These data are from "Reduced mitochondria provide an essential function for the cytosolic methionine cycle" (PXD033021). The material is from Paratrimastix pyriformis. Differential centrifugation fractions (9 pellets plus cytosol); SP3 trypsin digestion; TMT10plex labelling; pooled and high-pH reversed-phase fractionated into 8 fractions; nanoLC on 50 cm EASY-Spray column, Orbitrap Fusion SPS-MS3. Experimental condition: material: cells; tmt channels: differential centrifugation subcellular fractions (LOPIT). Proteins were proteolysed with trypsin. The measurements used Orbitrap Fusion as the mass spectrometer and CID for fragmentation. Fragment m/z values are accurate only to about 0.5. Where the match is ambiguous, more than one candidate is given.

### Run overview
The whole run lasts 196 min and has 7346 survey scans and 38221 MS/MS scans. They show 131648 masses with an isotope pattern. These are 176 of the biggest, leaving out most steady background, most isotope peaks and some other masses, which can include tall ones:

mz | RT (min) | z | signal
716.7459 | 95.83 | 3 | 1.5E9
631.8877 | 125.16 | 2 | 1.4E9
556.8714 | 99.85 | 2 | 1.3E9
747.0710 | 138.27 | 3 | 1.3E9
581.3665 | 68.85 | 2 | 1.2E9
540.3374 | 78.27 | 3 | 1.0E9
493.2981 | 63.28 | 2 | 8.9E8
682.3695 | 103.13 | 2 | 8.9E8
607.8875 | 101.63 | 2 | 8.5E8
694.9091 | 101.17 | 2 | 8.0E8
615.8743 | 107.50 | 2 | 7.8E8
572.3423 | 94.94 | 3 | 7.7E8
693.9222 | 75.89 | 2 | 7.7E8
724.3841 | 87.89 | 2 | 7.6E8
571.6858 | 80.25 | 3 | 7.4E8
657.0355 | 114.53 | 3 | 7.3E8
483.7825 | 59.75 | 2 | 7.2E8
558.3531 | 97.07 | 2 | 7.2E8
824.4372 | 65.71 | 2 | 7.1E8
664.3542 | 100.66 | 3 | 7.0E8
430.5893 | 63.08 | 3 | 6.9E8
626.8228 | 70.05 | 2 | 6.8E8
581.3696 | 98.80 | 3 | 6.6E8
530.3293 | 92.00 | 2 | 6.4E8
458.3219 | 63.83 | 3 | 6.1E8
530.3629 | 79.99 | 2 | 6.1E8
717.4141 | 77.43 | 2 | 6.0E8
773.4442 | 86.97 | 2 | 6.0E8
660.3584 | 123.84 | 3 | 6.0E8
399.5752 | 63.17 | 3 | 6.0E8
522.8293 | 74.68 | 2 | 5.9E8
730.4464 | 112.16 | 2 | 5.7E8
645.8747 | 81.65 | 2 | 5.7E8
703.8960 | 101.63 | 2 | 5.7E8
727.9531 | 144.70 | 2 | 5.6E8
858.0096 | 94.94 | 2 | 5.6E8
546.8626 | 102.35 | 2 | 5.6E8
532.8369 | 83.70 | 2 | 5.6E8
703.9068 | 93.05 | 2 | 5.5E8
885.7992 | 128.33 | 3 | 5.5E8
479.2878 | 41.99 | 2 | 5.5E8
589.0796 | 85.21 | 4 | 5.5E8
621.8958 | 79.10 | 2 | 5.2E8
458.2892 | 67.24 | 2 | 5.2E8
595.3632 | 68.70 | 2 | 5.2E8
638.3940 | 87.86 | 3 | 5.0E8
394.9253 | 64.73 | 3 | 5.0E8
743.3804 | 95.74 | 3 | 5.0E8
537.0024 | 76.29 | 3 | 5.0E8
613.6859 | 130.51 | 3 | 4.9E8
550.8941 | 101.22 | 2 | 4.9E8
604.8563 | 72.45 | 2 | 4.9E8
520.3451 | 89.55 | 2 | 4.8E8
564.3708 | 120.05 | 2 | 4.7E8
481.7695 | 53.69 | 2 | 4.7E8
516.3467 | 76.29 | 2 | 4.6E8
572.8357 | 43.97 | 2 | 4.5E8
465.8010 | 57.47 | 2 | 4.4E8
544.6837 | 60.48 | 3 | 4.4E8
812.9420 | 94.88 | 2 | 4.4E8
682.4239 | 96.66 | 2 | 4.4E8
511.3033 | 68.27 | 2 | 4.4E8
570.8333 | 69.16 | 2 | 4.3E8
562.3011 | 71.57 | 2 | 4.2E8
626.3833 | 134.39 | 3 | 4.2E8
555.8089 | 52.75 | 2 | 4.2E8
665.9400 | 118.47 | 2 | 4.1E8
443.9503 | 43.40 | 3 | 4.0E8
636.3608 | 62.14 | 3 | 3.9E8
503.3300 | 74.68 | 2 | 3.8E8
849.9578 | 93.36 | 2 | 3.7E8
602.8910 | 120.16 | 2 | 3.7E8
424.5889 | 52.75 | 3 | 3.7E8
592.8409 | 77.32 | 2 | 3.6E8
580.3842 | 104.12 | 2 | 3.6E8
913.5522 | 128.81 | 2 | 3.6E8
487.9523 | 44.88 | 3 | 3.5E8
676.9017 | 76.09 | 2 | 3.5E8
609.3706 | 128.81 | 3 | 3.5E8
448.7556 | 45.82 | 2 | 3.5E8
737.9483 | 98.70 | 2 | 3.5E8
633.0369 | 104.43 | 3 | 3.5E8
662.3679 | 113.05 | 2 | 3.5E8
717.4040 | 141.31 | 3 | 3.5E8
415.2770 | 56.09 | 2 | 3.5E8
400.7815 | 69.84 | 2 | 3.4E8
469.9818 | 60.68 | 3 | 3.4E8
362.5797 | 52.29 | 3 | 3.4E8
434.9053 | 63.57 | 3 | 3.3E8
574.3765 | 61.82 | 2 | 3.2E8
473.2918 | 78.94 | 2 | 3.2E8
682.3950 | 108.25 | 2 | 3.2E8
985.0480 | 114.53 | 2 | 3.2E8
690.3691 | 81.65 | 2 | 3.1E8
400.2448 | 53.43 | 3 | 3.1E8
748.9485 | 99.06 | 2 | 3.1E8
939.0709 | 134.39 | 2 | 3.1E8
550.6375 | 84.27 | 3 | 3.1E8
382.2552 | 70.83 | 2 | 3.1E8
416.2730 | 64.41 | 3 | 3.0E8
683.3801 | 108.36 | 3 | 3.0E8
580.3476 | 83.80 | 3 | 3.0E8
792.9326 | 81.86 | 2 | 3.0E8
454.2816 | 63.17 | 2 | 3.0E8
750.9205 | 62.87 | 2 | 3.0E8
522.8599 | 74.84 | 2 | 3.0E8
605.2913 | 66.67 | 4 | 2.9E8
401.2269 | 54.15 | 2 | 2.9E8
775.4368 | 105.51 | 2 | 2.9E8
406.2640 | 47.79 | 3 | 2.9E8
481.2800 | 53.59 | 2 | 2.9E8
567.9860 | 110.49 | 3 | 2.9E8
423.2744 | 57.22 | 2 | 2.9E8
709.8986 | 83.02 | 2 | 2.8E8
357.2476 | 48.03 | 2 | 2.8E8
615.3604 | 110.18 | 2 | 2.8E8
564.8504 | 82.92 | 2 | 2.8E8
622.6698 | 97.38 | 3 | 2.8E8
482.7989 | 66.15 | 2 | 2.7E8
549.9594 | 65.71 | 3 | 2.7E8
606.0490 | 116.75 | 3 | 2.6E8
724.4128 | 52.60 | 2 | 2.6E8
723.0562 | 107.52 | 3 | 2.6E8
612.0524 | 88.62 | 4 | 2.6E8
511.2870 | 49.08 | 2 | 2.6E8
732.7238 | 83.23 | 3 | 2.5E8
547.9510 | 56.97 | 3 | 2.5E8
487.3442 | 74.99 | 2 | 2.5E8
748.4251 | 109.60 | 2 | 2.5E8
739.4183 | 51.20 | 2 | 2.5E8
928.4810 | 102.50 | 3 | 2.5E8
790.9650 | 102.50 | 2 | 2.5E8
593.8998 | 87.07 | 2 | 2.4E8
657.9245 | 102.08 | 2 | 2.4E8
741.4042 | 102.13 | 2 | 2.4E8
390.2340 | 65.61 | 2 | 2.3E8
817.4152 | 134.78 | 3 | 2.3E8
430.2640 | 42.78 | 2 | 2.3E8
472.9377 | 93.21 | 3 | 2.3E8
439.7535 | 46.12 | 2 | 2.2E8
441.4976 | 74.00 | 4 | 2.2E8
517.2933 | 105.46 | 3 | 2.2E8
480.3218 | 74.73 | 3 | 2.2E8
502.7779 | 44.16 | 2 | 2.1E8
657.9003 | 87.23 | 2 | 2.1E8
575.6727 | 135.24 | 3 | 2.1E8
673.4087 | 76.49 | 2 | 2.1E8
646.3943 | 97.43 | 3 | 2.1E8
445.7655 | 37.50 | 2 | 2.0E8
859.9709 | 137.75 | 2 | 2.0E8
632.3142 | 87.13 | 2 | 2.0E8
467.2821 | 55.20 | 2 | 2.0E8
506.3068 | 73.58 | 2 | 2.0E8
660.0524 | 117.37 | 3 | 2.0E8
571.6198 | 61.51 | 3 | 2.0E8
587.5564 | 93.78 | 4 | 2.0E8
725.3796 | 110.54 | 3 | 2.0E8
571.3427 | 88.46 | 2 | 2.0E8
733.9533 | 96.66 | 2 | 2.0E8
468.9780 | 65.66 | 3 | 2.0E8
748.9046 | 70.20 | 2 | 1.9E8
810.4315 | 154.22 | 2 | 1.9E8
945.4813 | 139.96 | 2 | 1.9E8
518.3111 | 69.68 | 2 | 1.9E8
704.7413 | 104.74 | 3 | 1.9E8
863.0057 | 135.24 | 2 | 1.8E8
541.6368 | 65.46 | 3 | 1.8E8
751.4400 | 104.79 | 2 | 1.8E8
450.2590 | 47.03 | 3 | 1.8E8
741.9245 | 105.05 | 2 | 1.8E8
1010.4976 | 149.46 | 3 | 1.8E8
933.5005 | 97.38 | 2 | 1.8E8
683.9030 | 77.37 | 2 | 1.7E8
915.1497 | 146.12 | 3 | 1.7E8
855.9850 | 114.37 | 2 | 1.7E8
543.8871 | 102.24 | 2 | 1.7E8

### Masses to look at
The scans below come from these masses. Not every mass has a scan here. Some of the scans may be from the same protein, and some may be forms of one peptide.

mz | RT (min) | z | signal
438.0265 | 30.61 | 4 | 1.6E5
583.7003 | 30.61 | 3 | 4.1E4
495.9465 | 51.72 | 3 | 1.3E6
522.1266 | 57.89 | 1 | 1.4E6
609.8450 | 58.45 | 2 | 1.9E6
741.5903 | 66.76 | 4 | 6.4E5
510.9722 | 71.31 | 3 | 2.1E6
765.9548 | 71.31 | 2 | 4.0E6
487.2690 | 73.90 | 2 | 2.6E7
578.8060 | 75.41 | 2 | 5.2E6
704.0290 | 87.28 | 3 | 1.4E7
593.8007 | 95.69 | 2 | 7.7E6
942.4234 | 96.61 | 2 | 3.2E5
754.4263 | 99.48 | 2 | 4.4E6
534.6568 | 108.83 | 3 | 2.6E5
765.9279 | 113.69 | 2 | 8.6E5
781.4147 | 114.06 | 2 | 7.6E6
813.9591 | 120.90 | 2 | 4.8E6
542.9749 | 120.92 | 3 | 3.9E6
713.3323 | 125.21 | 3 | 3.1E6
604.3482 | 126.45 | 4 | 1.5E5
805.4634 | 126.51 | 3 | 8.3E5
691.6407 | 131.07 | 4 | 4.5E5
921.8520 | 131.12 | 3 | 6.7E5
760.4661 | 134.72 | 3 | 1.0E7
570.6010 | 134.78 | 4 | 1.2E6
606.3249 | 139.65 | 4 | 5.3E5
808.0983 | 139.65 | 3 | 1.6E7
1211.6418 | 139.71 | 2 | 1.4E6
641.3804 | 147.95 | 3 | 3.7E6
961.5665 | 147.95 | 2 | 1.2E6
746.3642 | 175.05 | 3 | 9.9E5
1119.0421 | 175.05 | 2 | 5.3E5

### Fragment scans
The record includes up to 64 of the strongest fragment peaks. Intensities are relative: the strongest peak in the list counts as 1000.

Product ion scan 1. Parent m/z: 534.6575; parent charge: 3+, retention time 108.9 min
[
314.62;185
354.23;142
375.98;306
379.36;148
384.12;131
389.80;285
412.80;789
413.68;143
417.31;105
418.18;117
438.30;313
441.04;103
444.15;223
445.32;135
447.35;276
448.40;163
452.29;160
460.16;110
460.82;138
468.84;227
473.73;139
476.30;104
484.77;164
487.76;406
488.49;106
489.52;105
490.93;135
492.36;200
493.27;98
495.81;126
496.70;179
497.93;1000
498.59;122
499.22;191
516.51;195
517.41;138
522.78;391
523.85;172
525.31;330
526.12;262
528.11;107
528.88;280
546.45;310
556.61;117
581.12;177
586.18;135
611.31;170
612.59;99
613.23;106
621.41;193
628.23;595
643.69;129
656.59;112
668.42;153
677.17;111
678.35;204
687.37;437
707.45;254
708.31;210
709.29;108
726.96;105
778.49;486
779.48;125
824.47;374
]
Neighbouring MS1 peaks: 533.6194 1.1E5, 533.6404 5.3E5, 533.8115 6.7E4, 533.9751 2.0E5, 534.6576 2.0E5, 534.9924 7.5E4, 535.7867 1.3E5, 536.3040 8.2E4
Likeliest peptide: (+229.16)-ILPPGAPVPADAVR
Estimated confidence: very high, 99%
Alternatives: none
Source protein: Uncharacterized protein (PAPYR_799, A0ABQ8UUH3)
Marked peaks:
* 412.80 = y8^2+
* 438.30 = b7^2+
* 460.16 = y4
* 487.76 = b8^2+
* 525.31 = y11^2+ or a3
* 528.88 = parent-18^3+
* 628.23 = y6
* 707.45 = b5
* 778.49 = b6
* 779.48 = b6 13C
* 824.47 = y8

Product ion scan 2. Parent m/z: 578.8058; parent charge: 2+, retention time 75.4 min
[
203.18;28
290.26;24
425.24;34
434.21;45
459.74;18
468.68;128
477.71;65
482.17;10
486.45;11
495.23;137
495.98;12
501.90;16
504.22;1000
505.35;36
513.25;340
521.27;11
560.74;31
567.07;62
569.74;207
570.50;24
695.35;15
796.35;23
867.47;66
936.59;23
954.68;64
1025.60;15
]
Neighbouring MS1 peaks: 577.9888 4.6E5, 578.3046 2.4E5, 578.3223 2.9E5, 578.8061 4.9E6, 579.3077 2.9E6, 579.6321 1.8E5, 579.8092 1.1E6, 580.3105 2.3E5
Likeliest peptide: (+229.16)-YQSSTASAL
Estimated confidence: very high, 99%
Alternatives: none
Source protein: 40S ribosomal protein S13 (PAPYR_401, A0ABQ8V238)
Marked peaks:
* 203.18 = y2
* 290.26 = y3
* 504.22 = b2-17
* 505.35 = b2-17 13C
* 569.74 = parent-18^2+
* 695.35 = b4
* 796.35 = b5
* 867.47 = b6
* 936.59 = b7-18
* 954.68 = b7
* 1025.60 = b8

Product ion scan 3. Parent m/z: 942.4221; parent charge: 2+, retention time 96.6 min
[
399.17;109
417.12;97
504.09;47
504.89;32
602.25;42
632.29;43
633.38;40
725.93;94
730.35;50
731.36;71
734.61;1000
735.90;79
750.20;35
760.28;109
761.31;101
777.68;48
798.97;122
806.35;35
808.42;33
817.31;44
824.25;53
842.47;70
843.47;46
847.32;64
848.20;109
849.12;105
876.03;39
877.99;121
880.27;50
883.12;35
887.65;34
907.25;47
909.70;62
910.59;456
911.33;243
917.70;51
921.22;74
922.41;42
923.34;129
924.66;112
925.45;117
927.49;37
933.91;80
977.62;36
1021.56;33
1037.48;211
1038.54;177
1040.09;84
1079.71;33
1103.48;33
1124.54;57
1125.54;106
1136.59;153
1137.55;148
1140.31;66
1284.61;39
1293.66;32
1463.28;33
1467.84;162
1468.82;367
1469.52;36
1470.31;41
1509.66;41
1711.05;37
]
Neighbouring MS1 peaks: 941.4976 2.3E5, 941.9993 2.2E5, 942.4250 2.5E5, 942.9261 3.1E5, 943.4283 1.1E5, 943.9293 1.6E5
Likeliest peptide: (+42.01)-SASEPSFVNYQQEAER
Estimated confidence: very high, 99%
Alternatives: none
Source protein: Uncharacterized protein (PAPYR_799, A0ABQ8UUH3)
Marked peaks:
* 399.17 = b4-18
* 417.12 = b4
* 504.09 = y4
* 632.29 = y5
* 730.35 = b7-18
* 734.61 = y12^2+
* 760.28 = y6
* 798.97 = y13^2+
* 842.47 = y14^2+
* 847.32 = b8
* 877.99 = y15^2+
* 923.34 = y7
* 1037.48 = y8
* 1038.54 = y8 13C
* 1124.54 = b10
* 1136.59 = y9
* 1467.84 = y12
* 1509.66 = b13

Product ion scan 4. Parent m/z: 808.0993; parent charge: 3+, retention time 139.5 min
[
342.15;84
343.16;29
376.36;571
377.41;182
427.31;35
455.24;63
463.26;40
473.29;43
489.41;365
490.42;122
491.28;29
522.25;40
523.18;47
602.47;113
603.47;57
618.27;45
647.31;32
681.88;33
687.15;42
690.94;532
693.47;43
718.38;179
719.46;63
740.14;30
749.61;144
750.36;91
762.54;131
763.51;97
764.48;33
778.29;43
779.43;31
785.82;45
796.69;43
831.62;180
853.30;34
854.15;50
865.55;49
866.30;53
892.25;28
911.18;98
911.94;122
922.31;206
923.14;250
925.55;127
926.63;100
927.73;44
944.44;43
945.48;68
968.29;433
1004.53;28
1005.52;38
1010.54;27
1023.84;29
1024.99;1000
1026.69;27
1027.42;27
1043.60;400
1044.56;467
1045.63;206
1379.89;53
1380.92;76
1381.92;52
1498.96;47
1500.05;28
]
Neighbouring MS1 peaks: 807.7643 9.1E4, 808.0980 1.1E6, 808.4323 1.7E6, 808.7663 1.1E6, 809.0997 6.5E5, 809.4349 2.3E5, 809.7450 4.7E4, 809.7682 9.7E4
Likeliest peptide: (+229.16)-VNGM(+15.99)APEVPEDIYC(+57.02)LIK(+229.16)
Estimated confidence: very high, 99%
Alternatives: none
Source protein: 40S ribosomal protein S13 (PAPYR_401, A0ABQ8V238)
Marked peaks:
* 376.36 = y1
* 377.41 = y1 13C
* 489.41 = y2
* 490.42 = y2 13C
* 522.25 = b8^2+
* 602.47 = y3
* 603.47 = y3 13C
* 647.31 = b4
* 718.38 = b5
* 719.46 = b5 13C
* 740.14 = y10^2+
* 749.61 = b12^2+
* 762.54 = y4
* 911.18 = b14^2+
* 925.55 = y5
* 944.44 = b7
* 1043.60 = b8
* 1379.89 = y9

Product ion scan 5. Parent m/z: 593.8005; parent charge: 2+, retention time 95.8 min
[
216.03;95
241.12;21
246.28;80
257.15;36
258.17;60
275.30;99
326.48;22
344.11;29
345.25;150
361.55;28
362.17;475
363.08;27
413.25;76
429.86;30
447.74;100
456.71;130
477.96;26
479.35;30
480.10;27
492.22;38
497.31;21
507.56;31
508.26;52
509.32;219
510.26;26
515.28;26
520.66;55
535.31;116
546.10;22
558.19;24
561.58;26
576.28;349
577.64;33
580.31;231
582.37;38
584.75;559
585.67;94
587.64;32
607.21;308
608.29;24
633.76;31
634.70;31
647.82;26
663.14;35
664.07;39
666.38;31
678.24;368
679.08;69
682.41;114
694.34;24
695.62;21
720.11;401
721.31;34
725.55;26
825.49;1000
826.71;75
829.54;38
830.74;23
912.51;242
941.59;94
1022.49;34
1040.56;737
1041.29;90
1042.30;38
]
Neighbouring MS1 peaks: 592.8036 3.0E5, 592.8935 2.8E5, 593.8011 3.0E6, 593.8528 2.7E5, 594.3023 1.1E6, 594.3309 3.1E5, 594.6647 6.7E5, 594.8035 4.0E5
Likeliest peptide: (+229.16)-DYVAFSQQ
Estimated confidence: very high, 99%
Alternatives: none
Source protein: Hect e3 ubiquitin (PAPYR_5914, A0ABQ8UIW6)
Marked peaks:
* 257.15 = y2-18
* 258.17 = y2-17
* 275.30 = y2
* 344.11 = y3-18
* 345.25 = b1
* 362.17 = y3
* 363.08 = y3 13C
* 492.22 = y4-17
* 508.26 = b2
* 509.32 = y4
* 510.26 = y4 13C
* 580.31 = y5
* 584.75 = parent-18^2+
* 607.21 = b3
* 608.29 = b3 13C
* 825.49 = b5
* 912.51 = b6
* 1022.49 = b7-18
* 1040.56 = b7

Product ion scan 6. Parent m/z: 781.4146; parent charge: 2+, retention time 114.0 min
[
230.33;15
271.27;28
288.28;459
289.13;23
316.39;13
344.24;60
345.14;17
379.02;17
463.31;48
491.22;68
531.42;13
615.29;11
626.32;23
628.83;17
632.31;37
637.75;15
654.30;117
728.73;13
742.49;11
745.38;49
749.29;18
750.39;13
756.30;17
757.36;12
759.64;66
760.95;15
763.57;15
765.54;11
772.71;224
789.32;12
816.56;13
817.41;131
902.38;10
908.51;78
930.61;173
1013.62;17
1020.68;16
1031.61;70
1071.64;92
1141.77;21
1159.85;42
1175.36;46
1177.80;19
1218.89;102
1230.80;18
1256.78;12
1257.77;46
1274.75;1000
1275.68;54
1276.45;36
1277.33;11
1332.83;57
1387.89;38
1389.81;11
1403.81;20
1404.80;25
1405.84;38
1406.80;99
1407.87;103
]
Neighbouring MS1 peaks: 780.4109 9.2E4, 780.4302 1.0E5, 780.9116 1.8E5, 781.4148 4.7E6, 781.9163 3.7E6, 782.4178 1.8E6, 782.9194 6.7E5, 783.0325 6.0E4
Likeliest peptide: (+229.16)-NFYYLTQDLR
Estimated confidence: very high, 99%
Alternatives: none
Source protein: Mago nashi-like protein (PAPYR_3505, A0ABQ8UQ87)
Marked peaks:
* 271.27 = y2-17
* 288.28 = y2
* 344.24 = b1
* 463.31 = a2
* 491.22 = b2
* 626.32 = a3
* 632.31 = y5
* 654.30 = b3
* 745.38 = y6
* 772.71 = parent-18^2+
* 817.41 = b4
* 908.51 = y7
* 930.61 = b5
* 1031.61 = b6
* 1071.64 = y8
* 1141.77 = b7-18
* 1159.85 = b7
* 1218.89 = y9
* 1257.77 = b8-17
* 1274.75 = b8
* 1275.68 = b8 13C
* 1387.89 = b9

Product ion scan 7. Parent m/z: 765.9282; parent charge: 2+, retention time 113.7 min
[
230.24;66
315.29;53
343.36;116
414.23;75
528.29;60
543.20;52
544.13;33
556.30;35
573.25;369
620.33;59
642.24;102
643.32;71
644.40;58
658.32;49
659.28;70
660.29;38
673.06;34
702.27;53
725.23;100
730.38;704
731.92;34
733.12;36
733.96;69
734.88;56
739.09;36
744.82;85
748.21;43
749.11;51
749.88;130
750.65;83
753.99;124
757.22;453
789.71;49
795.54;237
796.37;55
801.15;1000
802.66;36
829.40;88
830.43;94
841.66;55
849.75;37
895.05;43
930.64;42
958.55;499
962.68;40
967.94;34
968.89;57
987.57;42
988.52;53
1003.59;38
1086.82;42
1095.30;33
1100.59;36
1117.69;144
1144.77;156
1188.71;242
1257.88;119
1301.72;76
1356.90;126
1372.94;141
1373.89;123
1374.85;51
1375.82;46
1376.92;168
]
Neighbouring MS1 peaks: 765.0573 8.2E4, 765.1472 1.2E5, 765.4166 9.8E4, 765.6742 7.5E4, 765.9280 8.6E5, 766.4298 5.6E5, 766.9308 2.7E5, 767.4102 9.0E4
Likeliest peptide: (+229.16)-LANSDVEWIVR
Estimated confidence: very high, 99%
Alternatives: none
Source protein: Hect e3 ubiquitin (PAPYR_5914, A0ABQ8UIW6)
Marked peaks:
* 315.29 = a1
* 343.36 = b1
* 414.23 = b2
* 528.29 = b3
* 556.30 = y4-17
* 573.25 = y4
* 730.38 = b5
* 757.22 = parent-18^2+
* 801.15 = y6
* 829.40 = b6
* 930.64 = a7
* 958.55 = b7
* 1003.59 = y8
* 1100.59 = y9-17
* 1117.69 = y9
* 1144.77 = b8
* 1188.71 = y10
* 1257.88 = b9
* 1356.90 = b10

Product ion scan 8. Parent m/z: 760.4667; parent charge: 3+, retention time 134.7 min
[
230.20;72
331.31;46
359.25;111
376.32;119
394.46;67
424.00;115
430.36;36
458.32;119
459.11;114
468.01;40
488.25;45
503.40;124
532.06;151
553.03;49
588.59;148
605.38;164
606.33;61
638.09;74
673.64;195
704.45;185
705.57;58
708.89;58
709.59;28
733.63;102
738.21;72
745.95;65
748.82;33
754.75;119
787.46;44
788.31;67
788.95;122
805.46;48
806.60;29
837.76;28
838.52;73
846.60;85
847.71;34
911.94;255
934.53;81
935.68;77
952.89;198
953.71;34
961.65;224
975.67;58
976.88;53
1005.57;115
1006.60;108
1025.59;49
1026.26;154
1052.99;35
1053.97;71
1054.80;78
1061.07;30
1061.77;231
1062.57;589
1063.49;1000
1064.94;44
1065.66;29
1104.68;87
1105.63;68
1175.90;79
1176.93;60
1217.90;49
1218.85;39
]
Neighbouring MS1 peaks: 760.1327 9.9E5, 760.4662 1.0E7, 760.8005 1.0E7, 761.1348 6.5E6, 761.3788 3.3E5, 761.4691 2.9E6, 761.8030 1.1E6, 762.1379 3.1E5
Likeliest peptide: (+229.16)-EVFVTEAVLSELK(+229.16)K(+229.16)
Estimated confidence: very high, 99%
Alternatives: none
Source protein: Mago nashi-like protein (PAPYR_3505, A0ABQ8UQ87)
Marked peaks:
* 331.31 = a1
* 359.25 = b1
* 376.32 = y1
* 424.00 = y3^2+
* 430.36 = a2
* 458.32 = b2
* 503.40 = b7^2+
* 532.06 = y5^2+
* 588.59 = y6^2+
* 605.38 = b3
* 606.33 = b3 13C
* 638.09 = y7^2+
* 673.64 = y8^2+
* 704.45 = b4
* 705.57 = b4 13C
* 733.63 = y2
* 738.21 = y9^2+
* 754.75 = parent-18^3+
* 787.46 = b5-18
* 788.95 = y10^2+
* 805.46 = b5
* 806.60 = b5 13C
* 846.60 = y3
* 847.71 = y3 13C
* 911.94 = y12^2+
* 934.53 = b6
* 952.89 = b13^2+
* 975.67 = y4
* 1005.57 = b7
* 1062.57 = y5
* 1104.68 = b8
* 1105.63 = b8 13C
* 1175.90 = y6
* 1176.93 = y6 13C

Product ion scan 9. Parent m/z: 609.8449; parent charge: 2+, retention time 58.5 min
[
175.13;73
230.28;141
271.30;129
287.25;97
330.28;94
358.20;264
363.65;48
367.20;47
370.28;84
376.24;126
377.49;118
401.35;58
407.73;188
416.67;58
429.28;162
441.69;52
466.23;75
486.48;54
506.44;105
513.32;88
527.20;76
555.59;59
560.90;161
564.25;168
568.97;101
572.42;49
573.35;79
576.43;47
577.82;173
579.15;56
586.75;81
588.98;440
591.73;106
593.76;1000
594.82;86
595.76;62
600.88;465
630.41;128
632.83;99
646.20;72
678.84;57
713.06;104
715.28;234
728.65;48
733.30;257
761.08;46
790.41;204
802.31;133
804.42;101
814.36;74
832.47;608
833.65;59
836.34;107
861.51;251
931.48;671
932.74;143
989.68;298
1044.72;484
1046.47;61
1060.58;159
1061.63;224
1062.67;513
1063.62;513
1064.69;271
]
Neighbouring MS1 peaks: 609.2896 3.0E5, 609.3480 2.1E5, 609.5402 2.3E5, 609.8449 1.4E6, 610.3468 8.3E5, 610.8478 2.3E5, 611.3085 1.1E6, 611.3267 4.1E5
Likeliest peptide: (+229.16)-GAAC(+57.02)GSVVLR
Estimated confidence: very high, 99%
Alternatives: none
Source protein: Uncharacterized protein (PAPYR_799, A0ABQ8UUH3)
Marked peaks:
* 175.13 = y1
* 287.25 = b1 or y5^2+
* 330.28 = a2
* 358.20 = b2
* 370.28 = y3-17
* 401.35 = a3
* 429.28 = b3
* 486.48 = y4
* 573.35 = y5
* 600.88 = parent-18^2+
* 630.41 = y6
* 646.20 = b5
* 715.28 = b6-18
* 733.30 = b6
* 790.41 = y7
* 804.42 = a7
* 814.36 = b7-18
* 832.47 = b7
* 833.65 = b7 13C
* 861.51 = y8
* 931.48 = b8
* 1044.72 = b9

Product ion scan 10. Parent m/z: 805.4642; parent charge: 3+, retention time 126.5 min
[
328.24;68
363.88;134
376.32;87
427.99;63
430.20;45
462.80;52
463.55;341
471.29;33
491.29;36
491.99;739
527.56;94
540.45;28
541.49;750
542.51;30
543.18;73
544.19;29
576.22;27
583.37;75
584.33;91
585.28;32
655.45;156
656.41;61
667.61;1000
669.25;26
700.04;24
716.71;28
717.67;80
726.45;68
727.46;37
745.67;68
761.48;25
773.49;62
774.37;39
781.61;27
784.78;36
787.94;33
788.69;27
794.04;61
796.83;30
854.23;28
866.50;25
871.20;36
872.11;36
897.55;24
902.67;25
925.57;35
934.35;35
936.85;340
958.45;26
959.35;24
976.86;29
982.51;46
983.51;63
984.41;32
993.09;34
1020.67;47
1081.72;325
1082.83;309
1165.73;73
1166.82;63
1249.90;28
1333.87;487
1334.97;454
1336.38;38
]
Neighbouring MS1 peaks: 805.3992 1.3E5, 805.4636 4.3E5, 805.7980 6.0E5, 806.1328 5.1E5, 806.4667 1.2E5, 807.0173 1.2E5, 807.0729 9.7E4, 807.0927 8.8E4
Likeliest peptide: (+229.16)-VAALAAQAGVPAPEYEALSK(+229.16)
Estimated confidence: very high, 99%
Alternatives: none
Source protein: Uncharacterized protein (PAPYR_799, A0ABQ8UUH3)
Marked peaks:
* 363.88 = b6^2+
* 376.32 = y1
* 463.55 = y2
* 471.29 = b3
* 491.99 = b9^2+
* 541.49 = b10^2+
* 584.33 = b4
* 585.28 = b4 13C
* 655.45 = b5
* 656.41 = b5 13C
* 667.61 = y10^2+
* 726.45 = b6
* 727.46 = b6 13C
* 745.67 = y12^2+
* 925.57 = b8
* 982.51 = b9
* 1081.72 = b10
* 1165.73 = y8
* 1166.82 = y8 13C
* 1249.90 = b12
* 1333.87 = y10
* 1334.97 = y10 13C

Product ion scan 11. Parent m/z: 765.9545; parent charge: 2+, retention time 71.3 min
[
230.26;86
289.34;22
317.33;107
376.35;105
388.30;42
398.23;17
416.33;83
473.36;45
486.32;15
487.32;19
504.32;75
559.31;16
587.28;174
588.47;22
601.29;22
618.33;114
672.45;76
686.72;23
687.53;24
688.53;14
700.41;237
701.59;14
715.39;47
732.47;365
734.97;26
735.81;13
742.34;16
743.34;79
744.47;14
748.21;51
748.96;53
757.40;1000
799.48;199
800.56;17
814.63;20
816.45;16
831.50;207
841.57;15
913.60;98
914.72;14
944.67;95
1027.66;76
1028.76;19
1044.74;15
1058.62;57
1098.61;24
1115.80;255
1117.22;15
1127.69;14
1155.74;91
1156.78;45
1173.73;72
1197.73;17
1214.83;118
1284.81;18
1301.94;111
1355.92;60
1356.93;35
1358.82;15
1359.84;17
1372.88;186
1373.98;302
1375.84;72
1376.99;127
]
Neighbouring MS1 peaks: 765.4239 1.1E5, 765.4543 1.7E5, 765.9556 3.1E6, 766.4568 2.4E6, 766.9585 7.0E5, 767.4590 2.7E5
Likeliest peptide: (+229.16)-SVGNLVNNQK(+229.16)
Estimated confidence: very high, 99%
Alternatives: none
Source protein: Hect e3 ubiquitin (PAPYR_5914, A0ABQ8UIW6)
Marked peaks:
* 289.34 = a1
* 317.33 = b1
* 376.35 = y1
* 388.30 = a2
* 416.33 = b2
* 473.36 = b3
* 504.32 = y2
* 587.28 = b4
* 588.47 = b4 13C
* 601.29 = y3-17
* 618.33 = y3
* 672.45 = a5
* 700.41 = b5
* 701.59 = b5 13C
* 715.39 = y4-17
* 732.47 = y4
* 757.40 = parent-18^2+
* 799.48 = b6
* 800.56 = b6 13C
* 831.50 = y5
* 913.60 = b7
* 914.72 = b7 13C
* 944.67 = y6
* 1027.66 = b8
* 1028.76 = b8 13C
* 1058.62 = y7
* 1098.61 = y8-17
* 1115.80 = y8
* 1155.74 = b9
* 1156.78 = b9 13C
* 1214.83 = y9

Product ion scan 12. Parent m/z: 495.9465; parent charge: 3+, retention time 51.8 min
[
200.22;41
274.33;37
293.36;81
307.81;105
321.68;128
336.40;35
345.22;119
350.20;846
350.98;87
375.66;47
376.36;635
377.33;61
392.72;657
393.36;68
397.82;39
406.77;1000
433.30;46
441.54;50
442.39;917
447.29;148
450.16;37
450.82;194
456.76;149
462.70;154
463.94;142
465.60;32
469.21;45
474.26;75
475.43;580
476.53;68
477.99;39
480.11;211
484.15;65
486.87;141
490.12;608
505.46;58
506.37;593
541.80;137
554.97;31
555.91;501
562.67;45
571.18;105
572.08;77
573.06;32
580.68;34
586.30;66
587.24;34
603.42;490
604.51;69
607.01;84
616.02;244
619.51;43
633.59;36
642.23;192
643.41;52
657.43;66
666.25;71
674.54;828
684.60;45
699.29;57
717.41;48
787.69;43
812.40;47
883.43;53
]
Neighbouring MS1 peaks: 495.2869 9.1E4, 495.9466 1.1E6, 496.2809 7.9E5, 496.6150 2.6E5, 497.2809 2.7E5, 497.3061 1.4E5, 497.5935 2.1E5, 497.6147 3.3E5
Likeliest peptide: (+229.16)-DC(+57.02)HGIAQVK(+229.16)
Estimated confidence: very high, 99%
Alternatives: none
Source protein: 40S ribosomal protein S13 (PAPYR_401, A0ABQ8V238)
Marked peaks:
* 321.68 = b3^2+
* 345.22 = b1
* 350.20 = b4^2+
* 376.36 = y1
* 377.33 = y1 13C
* 406.77 = b5^2+
* 442.39 = b6^2+
* 475.43 = y2
* 476.53 = y2 13C
* 490.12 = parent-18^3+
* 506.37 = b7^2+
* 555.91 = b8^2+
* 571.18 = y8^2+
* 603.42 = y3
* 604.51 = y3 13C
* 642.23 = b3
* 643.41 = b3 13C
* 674.54 = y4
* 699.29 = b4
* 787.69 = y5
* 812.40 = b5
* 883.43 = b6

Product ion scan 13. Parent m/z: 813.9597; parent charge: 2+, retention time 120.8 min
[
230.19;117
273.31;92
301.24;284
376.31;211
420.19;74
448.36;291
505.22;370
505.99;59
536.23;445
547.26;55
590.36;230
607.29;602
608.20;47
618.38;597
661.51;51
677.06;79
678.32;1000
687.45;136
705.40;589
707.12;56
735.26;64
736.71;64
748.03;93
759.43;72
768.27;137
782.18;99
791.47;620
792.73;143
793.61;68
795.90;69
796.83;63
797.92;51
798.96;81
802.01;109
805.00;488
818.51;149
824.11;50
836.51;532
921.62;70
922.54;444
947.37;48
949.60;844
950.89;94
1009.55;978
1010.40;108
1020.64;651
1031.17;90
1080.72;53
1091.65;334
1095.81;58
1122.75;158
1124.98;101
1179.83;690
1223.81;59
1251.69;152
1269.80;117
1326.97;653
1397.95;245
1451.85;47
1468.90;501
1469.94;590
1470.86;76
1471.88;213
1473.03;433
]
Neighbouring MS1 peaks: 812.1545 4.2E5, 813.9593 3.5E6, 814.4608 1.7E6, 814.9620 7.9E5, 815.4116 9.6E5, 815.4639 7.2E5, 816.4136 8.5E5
Likeliest peptide: (+229.16)-AFGLSMIAAC(+57.02)K(+229.16)
Estimated confidence: very high, 99%
Alternatives: none
Source protein: Hect e3 ubiquitin (PAPYR_5914, A0ABQ8UIW6)
Marked peaks:
* 273.31 = a1
* 301.24 = b1
* 376.31 = y1
* 420.19 = a2
* 448.36 = b2
* 505.22 = b3 or y7^2+
* 536.23 = y2
* 607.29 = y3
* 608.20 = y3 13C
* 618.38 = b4
* 661.51 = y4-17
* 678.32 = y4
* 687.45 = b5-18
* 705.40 = b5
* 791.47 = y5
* 805.00 = parent-18^2+
* 818.51 = b6-18
* 836.51 = b6
* 921.62 = a7
* 922.54 = y6
* 949.60 = b7
* 1009.55 = y7
* 1010.40 = y7 13C
* 1020.64 = b8
* 1091.65 = b9
* 1122.75 = y8
* 1179.83 = y9
* 1251.69 = b10

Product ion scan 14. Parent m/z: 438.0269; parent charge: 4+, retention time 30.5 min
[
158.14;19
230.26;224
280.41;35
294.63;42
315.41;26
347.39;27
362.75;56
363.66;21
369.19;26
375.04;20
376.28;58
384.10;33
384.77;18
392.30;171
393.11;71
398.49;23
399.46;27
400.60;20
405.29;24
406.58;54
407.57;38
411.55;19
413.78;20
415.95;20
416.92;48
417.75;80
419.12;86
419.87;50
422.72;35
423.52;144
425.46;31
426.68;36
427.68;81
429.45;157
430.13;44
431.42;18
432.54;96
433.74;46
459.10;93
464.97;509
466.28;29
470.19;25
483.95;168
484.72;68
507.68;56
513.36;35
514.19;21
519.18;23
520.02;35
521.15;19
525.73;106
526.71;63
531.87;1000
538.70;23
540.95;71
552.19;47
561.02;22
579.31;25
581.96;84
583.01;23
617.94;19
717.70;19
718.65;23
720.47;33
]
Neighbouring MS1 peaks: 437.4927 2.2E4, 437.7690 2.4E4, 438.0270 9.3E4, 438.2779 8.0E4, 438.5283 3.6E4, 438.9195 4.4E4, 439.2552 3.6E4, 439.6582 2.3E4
Likeliest peptide: (+229.16)-K(+229.16)HLEHNRK(+229.16)
Estimated confidence: high, 90%
Alternatives: none
Source protein: 40S ribosomal protein S13 (PAPYR_401, A0ABQ8V238)
Marked peaks:
* 376.28 = y1
* 392.30 = y4^2+
* 419.12 = b3^2+
* 483.95 = b4^2+
* 581.96 = y7^2+

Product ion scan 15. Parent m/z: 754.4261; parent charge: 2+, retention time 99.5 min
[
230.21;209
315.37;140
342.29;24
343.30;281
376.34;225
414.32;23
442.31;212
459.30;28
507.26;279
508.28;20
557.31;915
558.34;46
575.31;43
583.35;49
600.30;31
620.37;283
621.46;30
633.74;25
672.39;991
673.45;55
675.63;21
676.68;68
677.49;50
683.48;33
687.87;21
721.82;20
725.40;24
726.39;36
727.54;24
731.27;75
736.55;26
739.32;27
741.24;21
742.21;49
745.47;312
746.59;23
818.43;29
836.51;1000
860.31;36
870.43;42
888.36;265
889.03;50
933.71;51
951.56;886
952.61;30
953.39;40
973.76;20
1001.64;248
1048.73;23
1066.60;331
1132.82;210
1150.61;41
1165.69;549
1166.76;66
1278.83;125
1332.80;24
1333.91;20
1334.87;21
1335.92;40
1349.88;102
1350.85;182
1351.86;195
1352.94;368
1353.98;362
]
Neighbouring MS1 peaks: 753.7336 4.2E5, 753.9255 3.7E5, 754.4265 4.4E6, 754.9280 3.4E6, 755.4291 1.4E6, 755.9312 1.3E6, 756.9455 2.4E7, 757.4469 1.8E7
Likeliest peptide: (+229.16)-IVDDSEIMK(+229.16)
Estimated confidence: very high, 99%
Alternatives: none
Source protein: Mago nashi-like protein (PAPYR_3505, A0ABQ8UQ87)
Marked peaks:
* 315.37 = a1
* 343.30 = b1
* 376.34 = y1
* 414.32 = a2
* 442.31 = b2
* 507.26 = y2
* 508.28 = y2 13C
* 557.31 = b3
* 558.34 = b3 13C
* 583.35 = y8^2+
* 620.37 = y3
* 621.46 = y3 13C
* 672.39 = b4
* 673.45 = b4 13C
* 745.47 = parent-18^2+
* 818.43 = y5-18
* 836.51 = y5
* 870.43 = b6-18
* 888.36 = b6
* 951.56 = y6
* 952.61 = y6 13C
* 1001.64 = b7
* 1066.60 = y7
* 1132.82 = b8
* 1165.69 = y8
* 1166.76 = y8 13C

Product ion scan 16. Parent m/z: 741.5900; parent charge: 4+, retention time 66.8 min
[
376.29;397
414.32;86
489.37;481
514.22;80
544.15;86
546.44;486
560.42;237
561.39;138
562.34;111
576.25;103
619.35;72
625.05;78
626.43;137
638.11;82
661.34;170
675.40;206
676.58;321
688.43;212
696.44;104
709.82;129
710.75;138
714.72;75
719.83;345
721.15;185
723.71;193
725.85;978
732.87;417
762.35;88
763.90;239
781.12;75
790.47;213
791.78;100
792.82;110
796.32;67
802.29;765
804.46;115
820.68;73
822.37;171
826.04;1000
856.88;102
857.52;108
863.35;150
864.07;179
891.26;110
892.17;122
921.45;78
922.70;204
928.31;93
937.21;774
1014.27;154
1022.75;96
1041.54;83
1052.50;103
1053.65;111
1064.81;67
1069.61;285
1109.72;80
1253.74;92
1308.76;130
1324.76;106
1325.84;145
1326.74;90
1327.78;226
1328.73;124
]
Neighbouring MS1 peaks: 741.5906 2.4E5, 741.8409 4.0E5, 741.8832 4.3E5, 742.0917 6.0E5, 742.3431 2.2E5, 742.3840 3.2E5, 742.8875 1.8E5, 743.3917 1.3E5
Likeliest peptide: (+229.16)-SVC(+57.02)PYTDGAHEHEC(+57.02)PGM(+15.99)DDALK(+229.16)
Estimated confidence: high, 95%
Alternatives: none
Source protein: Hect e3 ubiquitin (PAPYR_5914, A0ABQ8UIW6)
Marked peaks:
* 376.29 = y1
* 489.37 = y2
* 546.44 = y8^2+
* 560.42 = y3
* 576.25 = b3
* 625.05 = b14^3+
* 626.43 = y9^2+
* 675.40 = y4
* 676.58 = y16^3+ or b16^3+
* 714.72 = b11-18^2+
* 723.71 = b11^2+
* 790.47 = y5
* 792.82 = b12^2+
* 802.29 = b19^3+
* 826.04 = b20^3+
* 856.88 = b13^2+
* 937.21 = b14^2+
* 1014.27 = y16^2+ or b16^2+
* 1052.50 = b7
* 1064.81 = y17^2+

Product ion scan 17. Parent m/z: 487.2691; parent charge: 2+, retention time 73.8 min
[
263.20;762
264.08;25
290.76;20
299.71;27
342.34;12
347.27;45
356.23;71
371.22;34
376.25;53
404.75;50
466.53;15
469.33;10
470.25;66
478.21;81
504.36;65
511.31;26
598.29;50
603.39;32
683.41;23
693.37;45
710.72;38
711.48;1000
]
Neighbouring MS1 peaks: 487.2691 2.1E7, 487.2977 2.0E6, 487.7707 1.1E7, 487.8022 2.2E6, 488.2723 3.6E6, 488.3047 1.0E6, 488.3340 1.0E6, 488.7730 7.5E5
Likeliest peptide: (+229.16)-GSHSLPF
Estimated confidence: high, 95%
Alternatives: none
Source protein: Hect e3 ubiquitin (PAPYR_5914, A0ABQ8UIW6)
Marked peaks:
* 263.20 = y2
* 356.23 = b2-18
* 376.25 = y3
* 478.21 = parent-18^2+
* 511.31 = b3
* 598.29 = b4
* 683.41 = a5
* 693.37 = b5-18
* 711.48 = b5

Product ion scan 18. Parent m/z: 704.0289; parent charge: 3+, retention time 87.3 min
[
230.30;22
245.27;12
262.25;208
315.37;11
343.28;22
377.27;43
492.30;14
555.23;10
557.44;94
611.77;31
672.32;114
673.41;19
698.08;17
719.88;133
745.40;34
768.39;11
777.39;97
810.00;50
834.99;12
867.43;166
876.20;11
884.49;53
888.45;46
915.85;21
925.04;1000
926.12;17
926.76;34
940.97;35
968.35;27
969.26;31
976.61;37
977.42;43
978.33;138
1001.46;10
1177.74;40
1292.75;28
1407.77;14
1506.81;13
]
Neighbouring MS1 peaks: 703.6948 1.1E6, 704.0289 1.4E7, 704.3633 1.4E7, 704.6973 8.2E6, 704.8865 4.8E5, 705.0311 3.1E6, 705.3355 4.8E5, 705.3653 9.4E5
Compared with scan 15, the neutral mass is about 602.23 Da heavier. Shared peaks include scan 15's b1, b3, b4, b6 and b7. Shifted by that mass, divided by the ion's charge: scan 15's y1 to 978.33 (y6 here), y8^2+ to 884.49 (y13^2+ here).
Likeliest peptide: (+229.16)-IVDDSEIMK(+229.16)EDDSR
Estimated confidence: very high, 99%
Alternatives: none
Source protein: Mago nashi-like protein (PAPYR_3505, A0ABQ8UQ87)
Marked peaks:
* 262.25 = y2
* 343.28 = b1
* 377.27 = y3
* 557.44 = b3
* 611.77 = y8^2+
* 672.32 = b4
* 673.41 = b4 13C
* 719.88 = y10^2+
* 745.40 = b9^2+
* 777.39 = y11^2+
* 810.00 = b10^2+
* 867.43 = b11^2+
* 884.49 = y13^2+
* 888.45 = b6
* 915.85 = b12-18^2+
* 925.04 = b12^2+
* 968.35 = b13^2+
* 978.33 = y6
* 1001.46 = b7

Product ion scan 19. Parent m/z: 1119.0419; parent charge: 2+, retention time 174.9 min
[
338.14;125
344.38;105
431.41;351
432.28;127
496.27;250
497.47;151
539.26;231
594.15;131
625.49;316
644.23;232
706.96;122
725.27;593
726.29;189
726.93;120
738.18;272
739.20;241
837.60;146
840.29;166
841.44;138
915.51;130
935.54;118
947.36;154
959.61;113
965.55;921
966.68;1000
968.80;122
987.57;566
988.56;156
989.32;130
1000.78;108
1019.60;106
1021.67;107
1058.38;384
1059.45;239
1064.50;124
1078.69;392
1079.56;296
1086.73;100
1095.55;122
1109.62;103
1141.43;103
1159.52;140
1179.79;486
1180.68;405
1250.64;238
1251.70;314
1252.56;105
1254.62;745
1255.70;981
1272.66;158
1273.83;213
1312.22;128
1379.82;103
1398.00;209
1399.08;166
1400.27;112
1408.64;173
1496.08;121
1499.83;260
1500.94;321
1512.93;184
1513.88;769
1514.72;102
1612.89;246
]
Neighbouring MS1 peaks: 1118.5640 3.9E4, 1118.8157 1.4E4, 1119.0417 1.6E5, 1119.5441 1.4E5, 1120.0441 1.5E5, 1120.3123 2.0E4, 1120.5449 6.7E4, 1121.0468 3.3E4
Likeliest peptide: (+229.16)-GTC(+47.98)WDFATIQVLEASYR
Estimated confidence: high, 85%
Alternatives: none
Source protein: Hect e3 ubiquitin (PAPYR_5914, A0ABQ8UIW6)
Marked peaks:
* 338.14 = y2
* 496.27 = y4
* 539.26 = b3
* 625.49 = y5
* 725.27 = b4
* 726.29 = b4 13C
* 738.18 = y6
* 837.60 = y7
* 840.29 = b5
* 965.55 = y8
* 987.57 = b6
* 988.56 = b6 13C
* 1058.38 = b7
* 1059.45 = b7 13C
* 1078.69 = y9
* 1079.56 = y9 13C
* 1141.43 = b8-18
* 1159.52 = b8
* 1179.79 = y10
* 1180.68 = y10 13C
* 1250.64 = y11
* 1254.62 = b9-18
* 1272.66 = b9
* 1379.82 = y12-18
* 1398.00 = y12
* 1399.08 = y12 13C
* 1499.83 = b11
* 1512.93 = y13
* 1612.89 = b12

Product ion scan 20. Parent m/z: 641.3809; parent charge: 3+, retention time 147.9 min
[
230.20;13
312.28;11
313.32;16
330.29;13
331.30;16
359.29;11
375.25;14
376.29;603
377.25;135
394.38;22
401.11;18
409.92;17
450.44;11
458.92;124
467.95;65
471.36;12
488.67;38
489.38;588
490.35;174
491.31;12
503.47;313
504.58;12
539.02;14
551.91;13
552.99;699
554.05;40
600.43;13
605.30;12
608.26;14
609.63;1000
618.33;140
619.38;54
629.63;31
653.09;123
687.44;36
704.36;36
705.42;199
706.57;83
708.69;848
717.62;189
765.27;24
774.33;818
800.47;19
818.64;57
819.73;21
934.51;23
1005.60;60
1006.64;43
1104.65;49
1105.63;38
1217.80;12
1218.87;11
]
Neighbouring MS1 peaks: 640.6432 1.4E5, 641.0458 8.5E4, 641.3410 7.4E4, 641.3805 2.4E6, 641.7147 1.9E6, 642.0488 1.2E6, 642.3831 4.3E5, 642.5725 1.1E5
Against scan 8, the neutral mass is about 357.26 Da lighter. The peaks in common include that scan's b4, b6, b7, b7^2+, b8 and y1. Moved by the same mass, divided by the ion's charge: scan 8's b13^2+ to 774.33 (b12^2+ here), y3 to 489.38 (y2 here), y4 to 618.33 (y3 here), y5 to 705.42 (y4 here), y6 to 818.64 (y5 here).
Likeliest peptide: (+229.16)-EVFVTEAVLSELK(+229.16)
Estimated confidence: very high, 99%
Alternatives: none
Source protein: Mago nashi-like protein (PAPYR_3505, A0ABQ8UQ87)
Marked peaks:
* 376.29 = y1
* 377.25 = y1 13C
* 458.92 = b6-18^2+
* 467.95 = b6^2+
* 489.38 = y2
* 490.35 = y2 13C
* 503.47 = b7^2+
* 552.99 = b8^2+
* 609.63 = b9^2+ or y9^2+
* 618.33 = y3
* 619.38 = y3 13C
* 653.09 = b10^2+
* 687.44 = y4-18
* 704.36 = b4
* 705.42 = y4
* 706.57 = y4 13C
* 708.69 = b11-18^2+
* 717.62 = b11^2+
* 774.33 = b12^2+
* 818.64 = y5
* 819.73 = y5 13C
* 934.51 = b6
* 1005.60 = b7
* 1006.64 = b7 13C
* 1104.65 = b8
* 1105.63 = b8 13C

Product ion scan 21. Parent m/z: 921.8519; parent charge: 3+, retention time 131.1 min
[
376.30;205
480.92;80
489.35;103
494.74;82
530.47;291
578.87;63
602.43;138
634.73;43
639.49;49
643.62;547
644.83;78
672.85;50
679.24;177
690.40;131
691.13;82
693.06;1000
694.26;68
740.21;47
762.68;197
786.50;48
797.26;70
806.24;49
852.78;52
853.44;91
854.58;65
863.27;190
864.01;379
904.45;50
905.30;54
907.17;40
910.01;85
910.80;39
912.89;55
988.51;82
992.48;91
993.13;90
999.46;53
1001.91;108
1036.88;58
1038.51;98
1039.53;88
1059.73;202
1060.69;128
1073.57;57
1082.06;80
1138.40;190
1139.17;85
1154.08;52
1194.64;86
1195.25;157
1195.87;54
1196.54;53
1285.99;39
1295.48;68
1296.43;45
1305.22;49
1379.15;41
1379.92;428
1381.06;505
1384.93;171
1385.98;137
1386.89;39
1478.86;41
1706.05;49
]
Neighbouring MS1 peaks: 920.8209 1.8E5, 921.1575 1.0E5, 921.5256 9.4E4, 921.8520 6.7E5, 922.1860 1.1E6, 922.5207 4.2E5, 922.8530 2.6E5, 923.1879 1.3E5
Compared with scan 4, this peptide measures about 341.26 Da heavier. The peaks in common include scan 4's y1, y2, y3, y4, y9 and y10^2+. Moved by the same mass, divided by the ion's charge: that scan's b4 to 988.51 (b5 here), b5 to 1059.73 (b6 here), b7 to 1285.99 (b8 here), b8 to 1384.93 (b9 here), b8^2+ to 693.06 (b9^2+ here).
Likeliest peptide: (+229.16)-K(+229.16)VNGMAPEVPEDIYC(+57.02)LIK(+229.16)
Estimated confidence: very high, 99%
Alternatives: none
Source protein: 40S ribosomal protein S13 (PAPYR_401, A0ABQ8V238)
Marked peaks:
* 376.30 = y1
* 489.35 = y2
* 494.74 = b5^2+
* 530.47 = b6^2+
* 578.87 = b7^2+
* 602.43 = y3
* 643.62 = b8^2+
* 690.40 = y9^2+
* 693.06 = b9^2+
* 740.21 = y10^2+
* 762.68 = y4
* 806.24 = b11^2+
* 853.44 = y12^2+
* 863.27 = b12^2+
* 988.51 = b5
* 1001.91 = b14^2+
* 1038.51 = y6
* 1059.73 = b6
* 1060.69 = b6 13C
* 1138.40 = b16^2+
* 1194.64 = b17^2+
* 1285.99 = b8
* 1379.92 = y9
* 1384.93 = b9
* 1385.98 = b9 13C
* 1478.86 = y10

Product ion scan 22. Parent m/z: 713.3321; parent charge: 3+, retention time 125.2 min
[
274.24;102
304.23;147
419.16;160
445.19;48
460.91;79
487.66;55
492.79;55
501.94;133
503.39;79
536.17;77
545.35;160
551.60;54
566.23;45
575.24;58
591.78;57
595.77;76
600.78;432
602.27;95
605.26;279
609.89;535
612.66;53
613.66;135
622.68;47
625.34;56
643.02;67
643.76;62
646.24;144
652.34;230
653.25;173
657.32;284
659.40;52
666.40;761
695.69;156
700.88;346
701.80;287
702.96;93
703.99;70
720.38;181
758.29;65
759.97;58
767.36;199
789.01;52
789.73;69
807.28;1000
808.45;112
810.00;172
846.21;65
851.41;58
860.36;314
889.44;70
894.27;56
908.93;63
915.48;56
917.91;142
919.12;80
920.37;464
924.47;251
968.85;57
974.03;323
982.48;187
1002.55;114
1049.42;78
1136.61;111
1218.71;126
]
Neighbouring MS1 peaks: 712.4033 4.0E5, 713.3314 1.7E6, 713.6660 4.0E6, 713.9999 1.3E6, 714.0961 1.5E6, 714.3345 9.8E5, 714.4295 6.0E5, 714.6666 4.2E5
Likeliest peptide: GSHSLPFYLSEISDWDER
Estimated confidence: very high, 99%
Alternatives: none
Source protein: Hect e3 ubiquitin (PAPYR_5914, A0ABQ8UIW6)
Marked peaks:
* 304.23 = y2
* 419.16 = y3
* 445.19 = b8^2+
* 492.79 = b9-18^2+
* 501.94 = b9^2+
* 545.35 = b10^2+
* 600.78 = b11-18^2+
* 605.26 = y4
* 609.89 = b11^2+
* 625.34 = y10^2+
* 657.32 = b12-18^2+
* 666.40 = b12^2+
* 700.88 = b13-18^2+
* 720.38 = y5
* 767.36 = b14^2+
* 807.28 = y6
* 808.45 = y6 13C
* 851.41 = b15-18^2+
* 860.36 = b15^2+
* 889.44 = b8
* 908.93 = b16-18^2+
* 917.91 = b16^2+
* 920.37 = y7
* 982.48 = b17^2+
* 1002.55 = b9
* 1049.42 = y8
* 1136.61 = y9
* 1218.71 = b11

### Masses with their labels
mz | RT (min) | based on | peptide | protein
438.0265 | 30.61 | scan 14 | (+229.16)-K(+229.16)HLEHNRK(+229.16) | 40S ribosomal protein S13 (A0ABQ8V238)
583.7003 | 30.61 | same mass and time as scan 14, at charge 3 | (+229.16)-K(+229.16)HLEHNRK(+229.16) | 40S ribosomal protein S13 (A0ABQ8V238)
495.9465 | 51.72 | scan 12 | (+229.16)-DC(+57.02)HGIAQVK(+229.16) | 40S ribosomal protein S13 (A0ABQ8V238)
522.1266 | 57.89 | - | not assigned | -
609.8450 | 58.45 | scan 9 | (+229.16)-GAAC(+57.02)GSVVLR | Uncharacterized protein (A0ABQ8UUH3)
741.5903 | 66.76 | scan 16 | (+229.16)-SVC(+57.02)PYTDGAHEHEC(+57.02)PGM(+15.99)DDALK(+229.16) | Hect e3 ubiquitin (A0ABQ8UIW6)
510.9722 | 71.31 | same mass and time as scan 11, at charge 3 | (+229.16)-SVGNLVNNQK(+229.16) | Hect e3 ubiquitin (A0ABQ8UIW6)
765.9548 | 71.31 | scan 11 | (+229.16)-SVGNLVNNQK(+229.16) | Hect e3 ubiquitin (A0ABQ8UIW6)
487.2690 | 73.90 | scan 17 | (+229.16)-GSHSLPF | Hect e3 ubiquitin (A0ABQ8UIW6)
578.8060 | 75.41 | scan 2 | (+229.16)-YQSSTASAL | 40S ribosomal protein S13 (A0ABQ8V238)
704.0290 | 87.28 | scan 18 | (+229.16)-IVDDSEIMK(+229.16)EDDSR | Mago nashi-like protein (A0ABQ8UQ87)
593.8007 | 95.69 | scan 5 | (+229.16)-DYVAFSQQ | Hect e3 ubiquitin (A0ABQ8UIW6)
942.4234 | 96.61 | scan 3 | (+42.01)-SASEPSFVNYQQEAER | Uncharacterized protein (A0ABQ8UUH3)
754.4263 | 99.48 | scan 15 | (+229.16)-IVDDSEIMK(+229.16) | Mago nashi-like protein (A0ABQ8UQ87)
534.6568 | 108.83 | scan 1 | (+229.16)-ILPPGAPVPADAVR | Uncharacterized protein (A0ABQ8UUH3)
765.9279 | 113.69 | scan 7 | (+229.16)-LANSDVEWIVR | Hect e3 ubiquitin (A0ABQ8UIW6)
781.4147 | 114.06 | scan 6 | (+229.16)-NFYYLTQDLR | Mago nashi-like protein (A0ABQ8UQ87)
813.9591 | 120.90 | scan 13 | (+229.16)-AFGLSMIAAC(+57.02)K(+229.16) | Hect e3 ubiquitin (A0ABQ8UIW6)
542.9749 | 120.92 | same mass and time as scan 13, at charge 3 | (+229.16)-AFGLSMIAAC(+57.02)K(+229.16) | Hect e3 ubiquitin (A0ABQ8UIW6)
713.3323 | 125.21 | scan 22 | GSHSLPFYLSEISDWDER | Hect e3 ubiquitin (A0ABQ8UIW6)
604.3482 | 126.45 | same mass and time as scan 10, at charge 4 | (+229.16)-VAALAAQAGVPAPEYEALSK(+229.16) | Uncharacterized protein (A0ABQ8UUH3)
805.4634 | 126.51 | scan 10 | (+229.16)-VAALAAQAGVPAPEYEALSK(+229.16) | Uncharacterized protein (A0ABQ8UUH3)
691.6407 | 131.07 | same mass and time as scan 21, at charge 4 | (+229.16)-K(+229.16)VNGMAPEVPEDIYC(+57.02)LIK(+229.16) | 40S ribosomal protein S13 (A0ABQ8V238)
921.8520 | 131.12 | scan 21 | (+229.16)-K(+229.16)VNGMAPEVPEDIYC(+57.02)LIK(+229.16) | 40S ribosomal protein S13 (A0ABQ8V238)
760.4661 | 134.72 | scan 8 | (+229.16)-EVFVTEAVLSELK(+229.16)K(+229.16) | Mago nashi-like protein (A0ABQ8UQ87)
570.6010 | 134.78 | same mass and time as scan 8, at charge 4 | (+229.16)-EVFVTEAVLSELK(+229.16)K(+229.16) | Mago nashi-like protein (A0ABQ8UQ87)
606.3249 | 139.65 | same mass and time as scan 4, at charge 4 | (+229.16)-VNGM(+15.99)APEVPEDIYC(+57.02)LIK(+229.16) | 40S ribosomal protein S13 (A0ABQ8V238)
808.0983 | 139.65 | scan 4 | (+229.16)-VNGM(+15.99)APEVPEDIYC(+57.02)LIK(+229.16) | 40S ribosomal protein S13 (A0ABQ8V238)
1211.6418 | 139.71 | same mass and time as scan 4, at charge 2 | (+229.16)-VNGM(+15.99)APEVPEDIYC(+57.02)LIK(+229.16) | 40S ribosomal protein S13 (A0ABQ8V238)
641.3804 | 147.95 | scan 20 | (+229.16)-EVFVTEAVLSELK(+229.16) | Mago nashi-like protein (A0ABQ8UQ87)
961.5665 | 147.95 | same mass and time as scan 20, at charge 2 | (+229.16)-EVFVTEAVLSELK(+229.16) | Mago nashi-like protein (A0ABQ8UQ87)
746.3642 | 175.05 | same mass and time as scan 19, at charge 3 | (+229.16)-GTC(+47.98)WDFATIQVLEASYR | Hect e3 ubiquitin (A0ABQ8UIW6)
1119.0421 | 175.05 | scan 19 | (+229.16)-GTC(+47.98)WDFATIQVLEASYR | Hect e3 ubiquitin (A0ABQ8UIW6)

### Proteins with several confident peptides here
- Scans 1, 3, 9 and 10: 4 peptides of Uncharacterized protein (PAPYR_799, A0ABQ8UUH3). These scans cover residues 2-17, 119-138, 352-361 and 701-714 of its 740 residues.
- Scans 2, 4, 12, 14 and 21: 5 peptides of 40S ribosomal protein S13 (PAPYR_401, A0ABQ8V238). These scans cover residues 56-64, 76-93, 100-107 and 141-149 of its 151 residues.
- Scans 5, 7, 11, 13, 16, 17, 19 and 22: 8 peptides of Hect e3 ubiquitin (PAPYR_5914, A0ABQ8UIW6). These scans cover residues 71-80, 99-115, 128-146, 191-212, 353-370 and 431-441 of its 592 residues.
- Scans 6, 8, 15, 18 and 20: 5 peptides of Mago nashi-like protein (PAPYR_3505, A0ABQ8UQ87). These scans cover residues 84-111 and 156-165 of its 181 residues.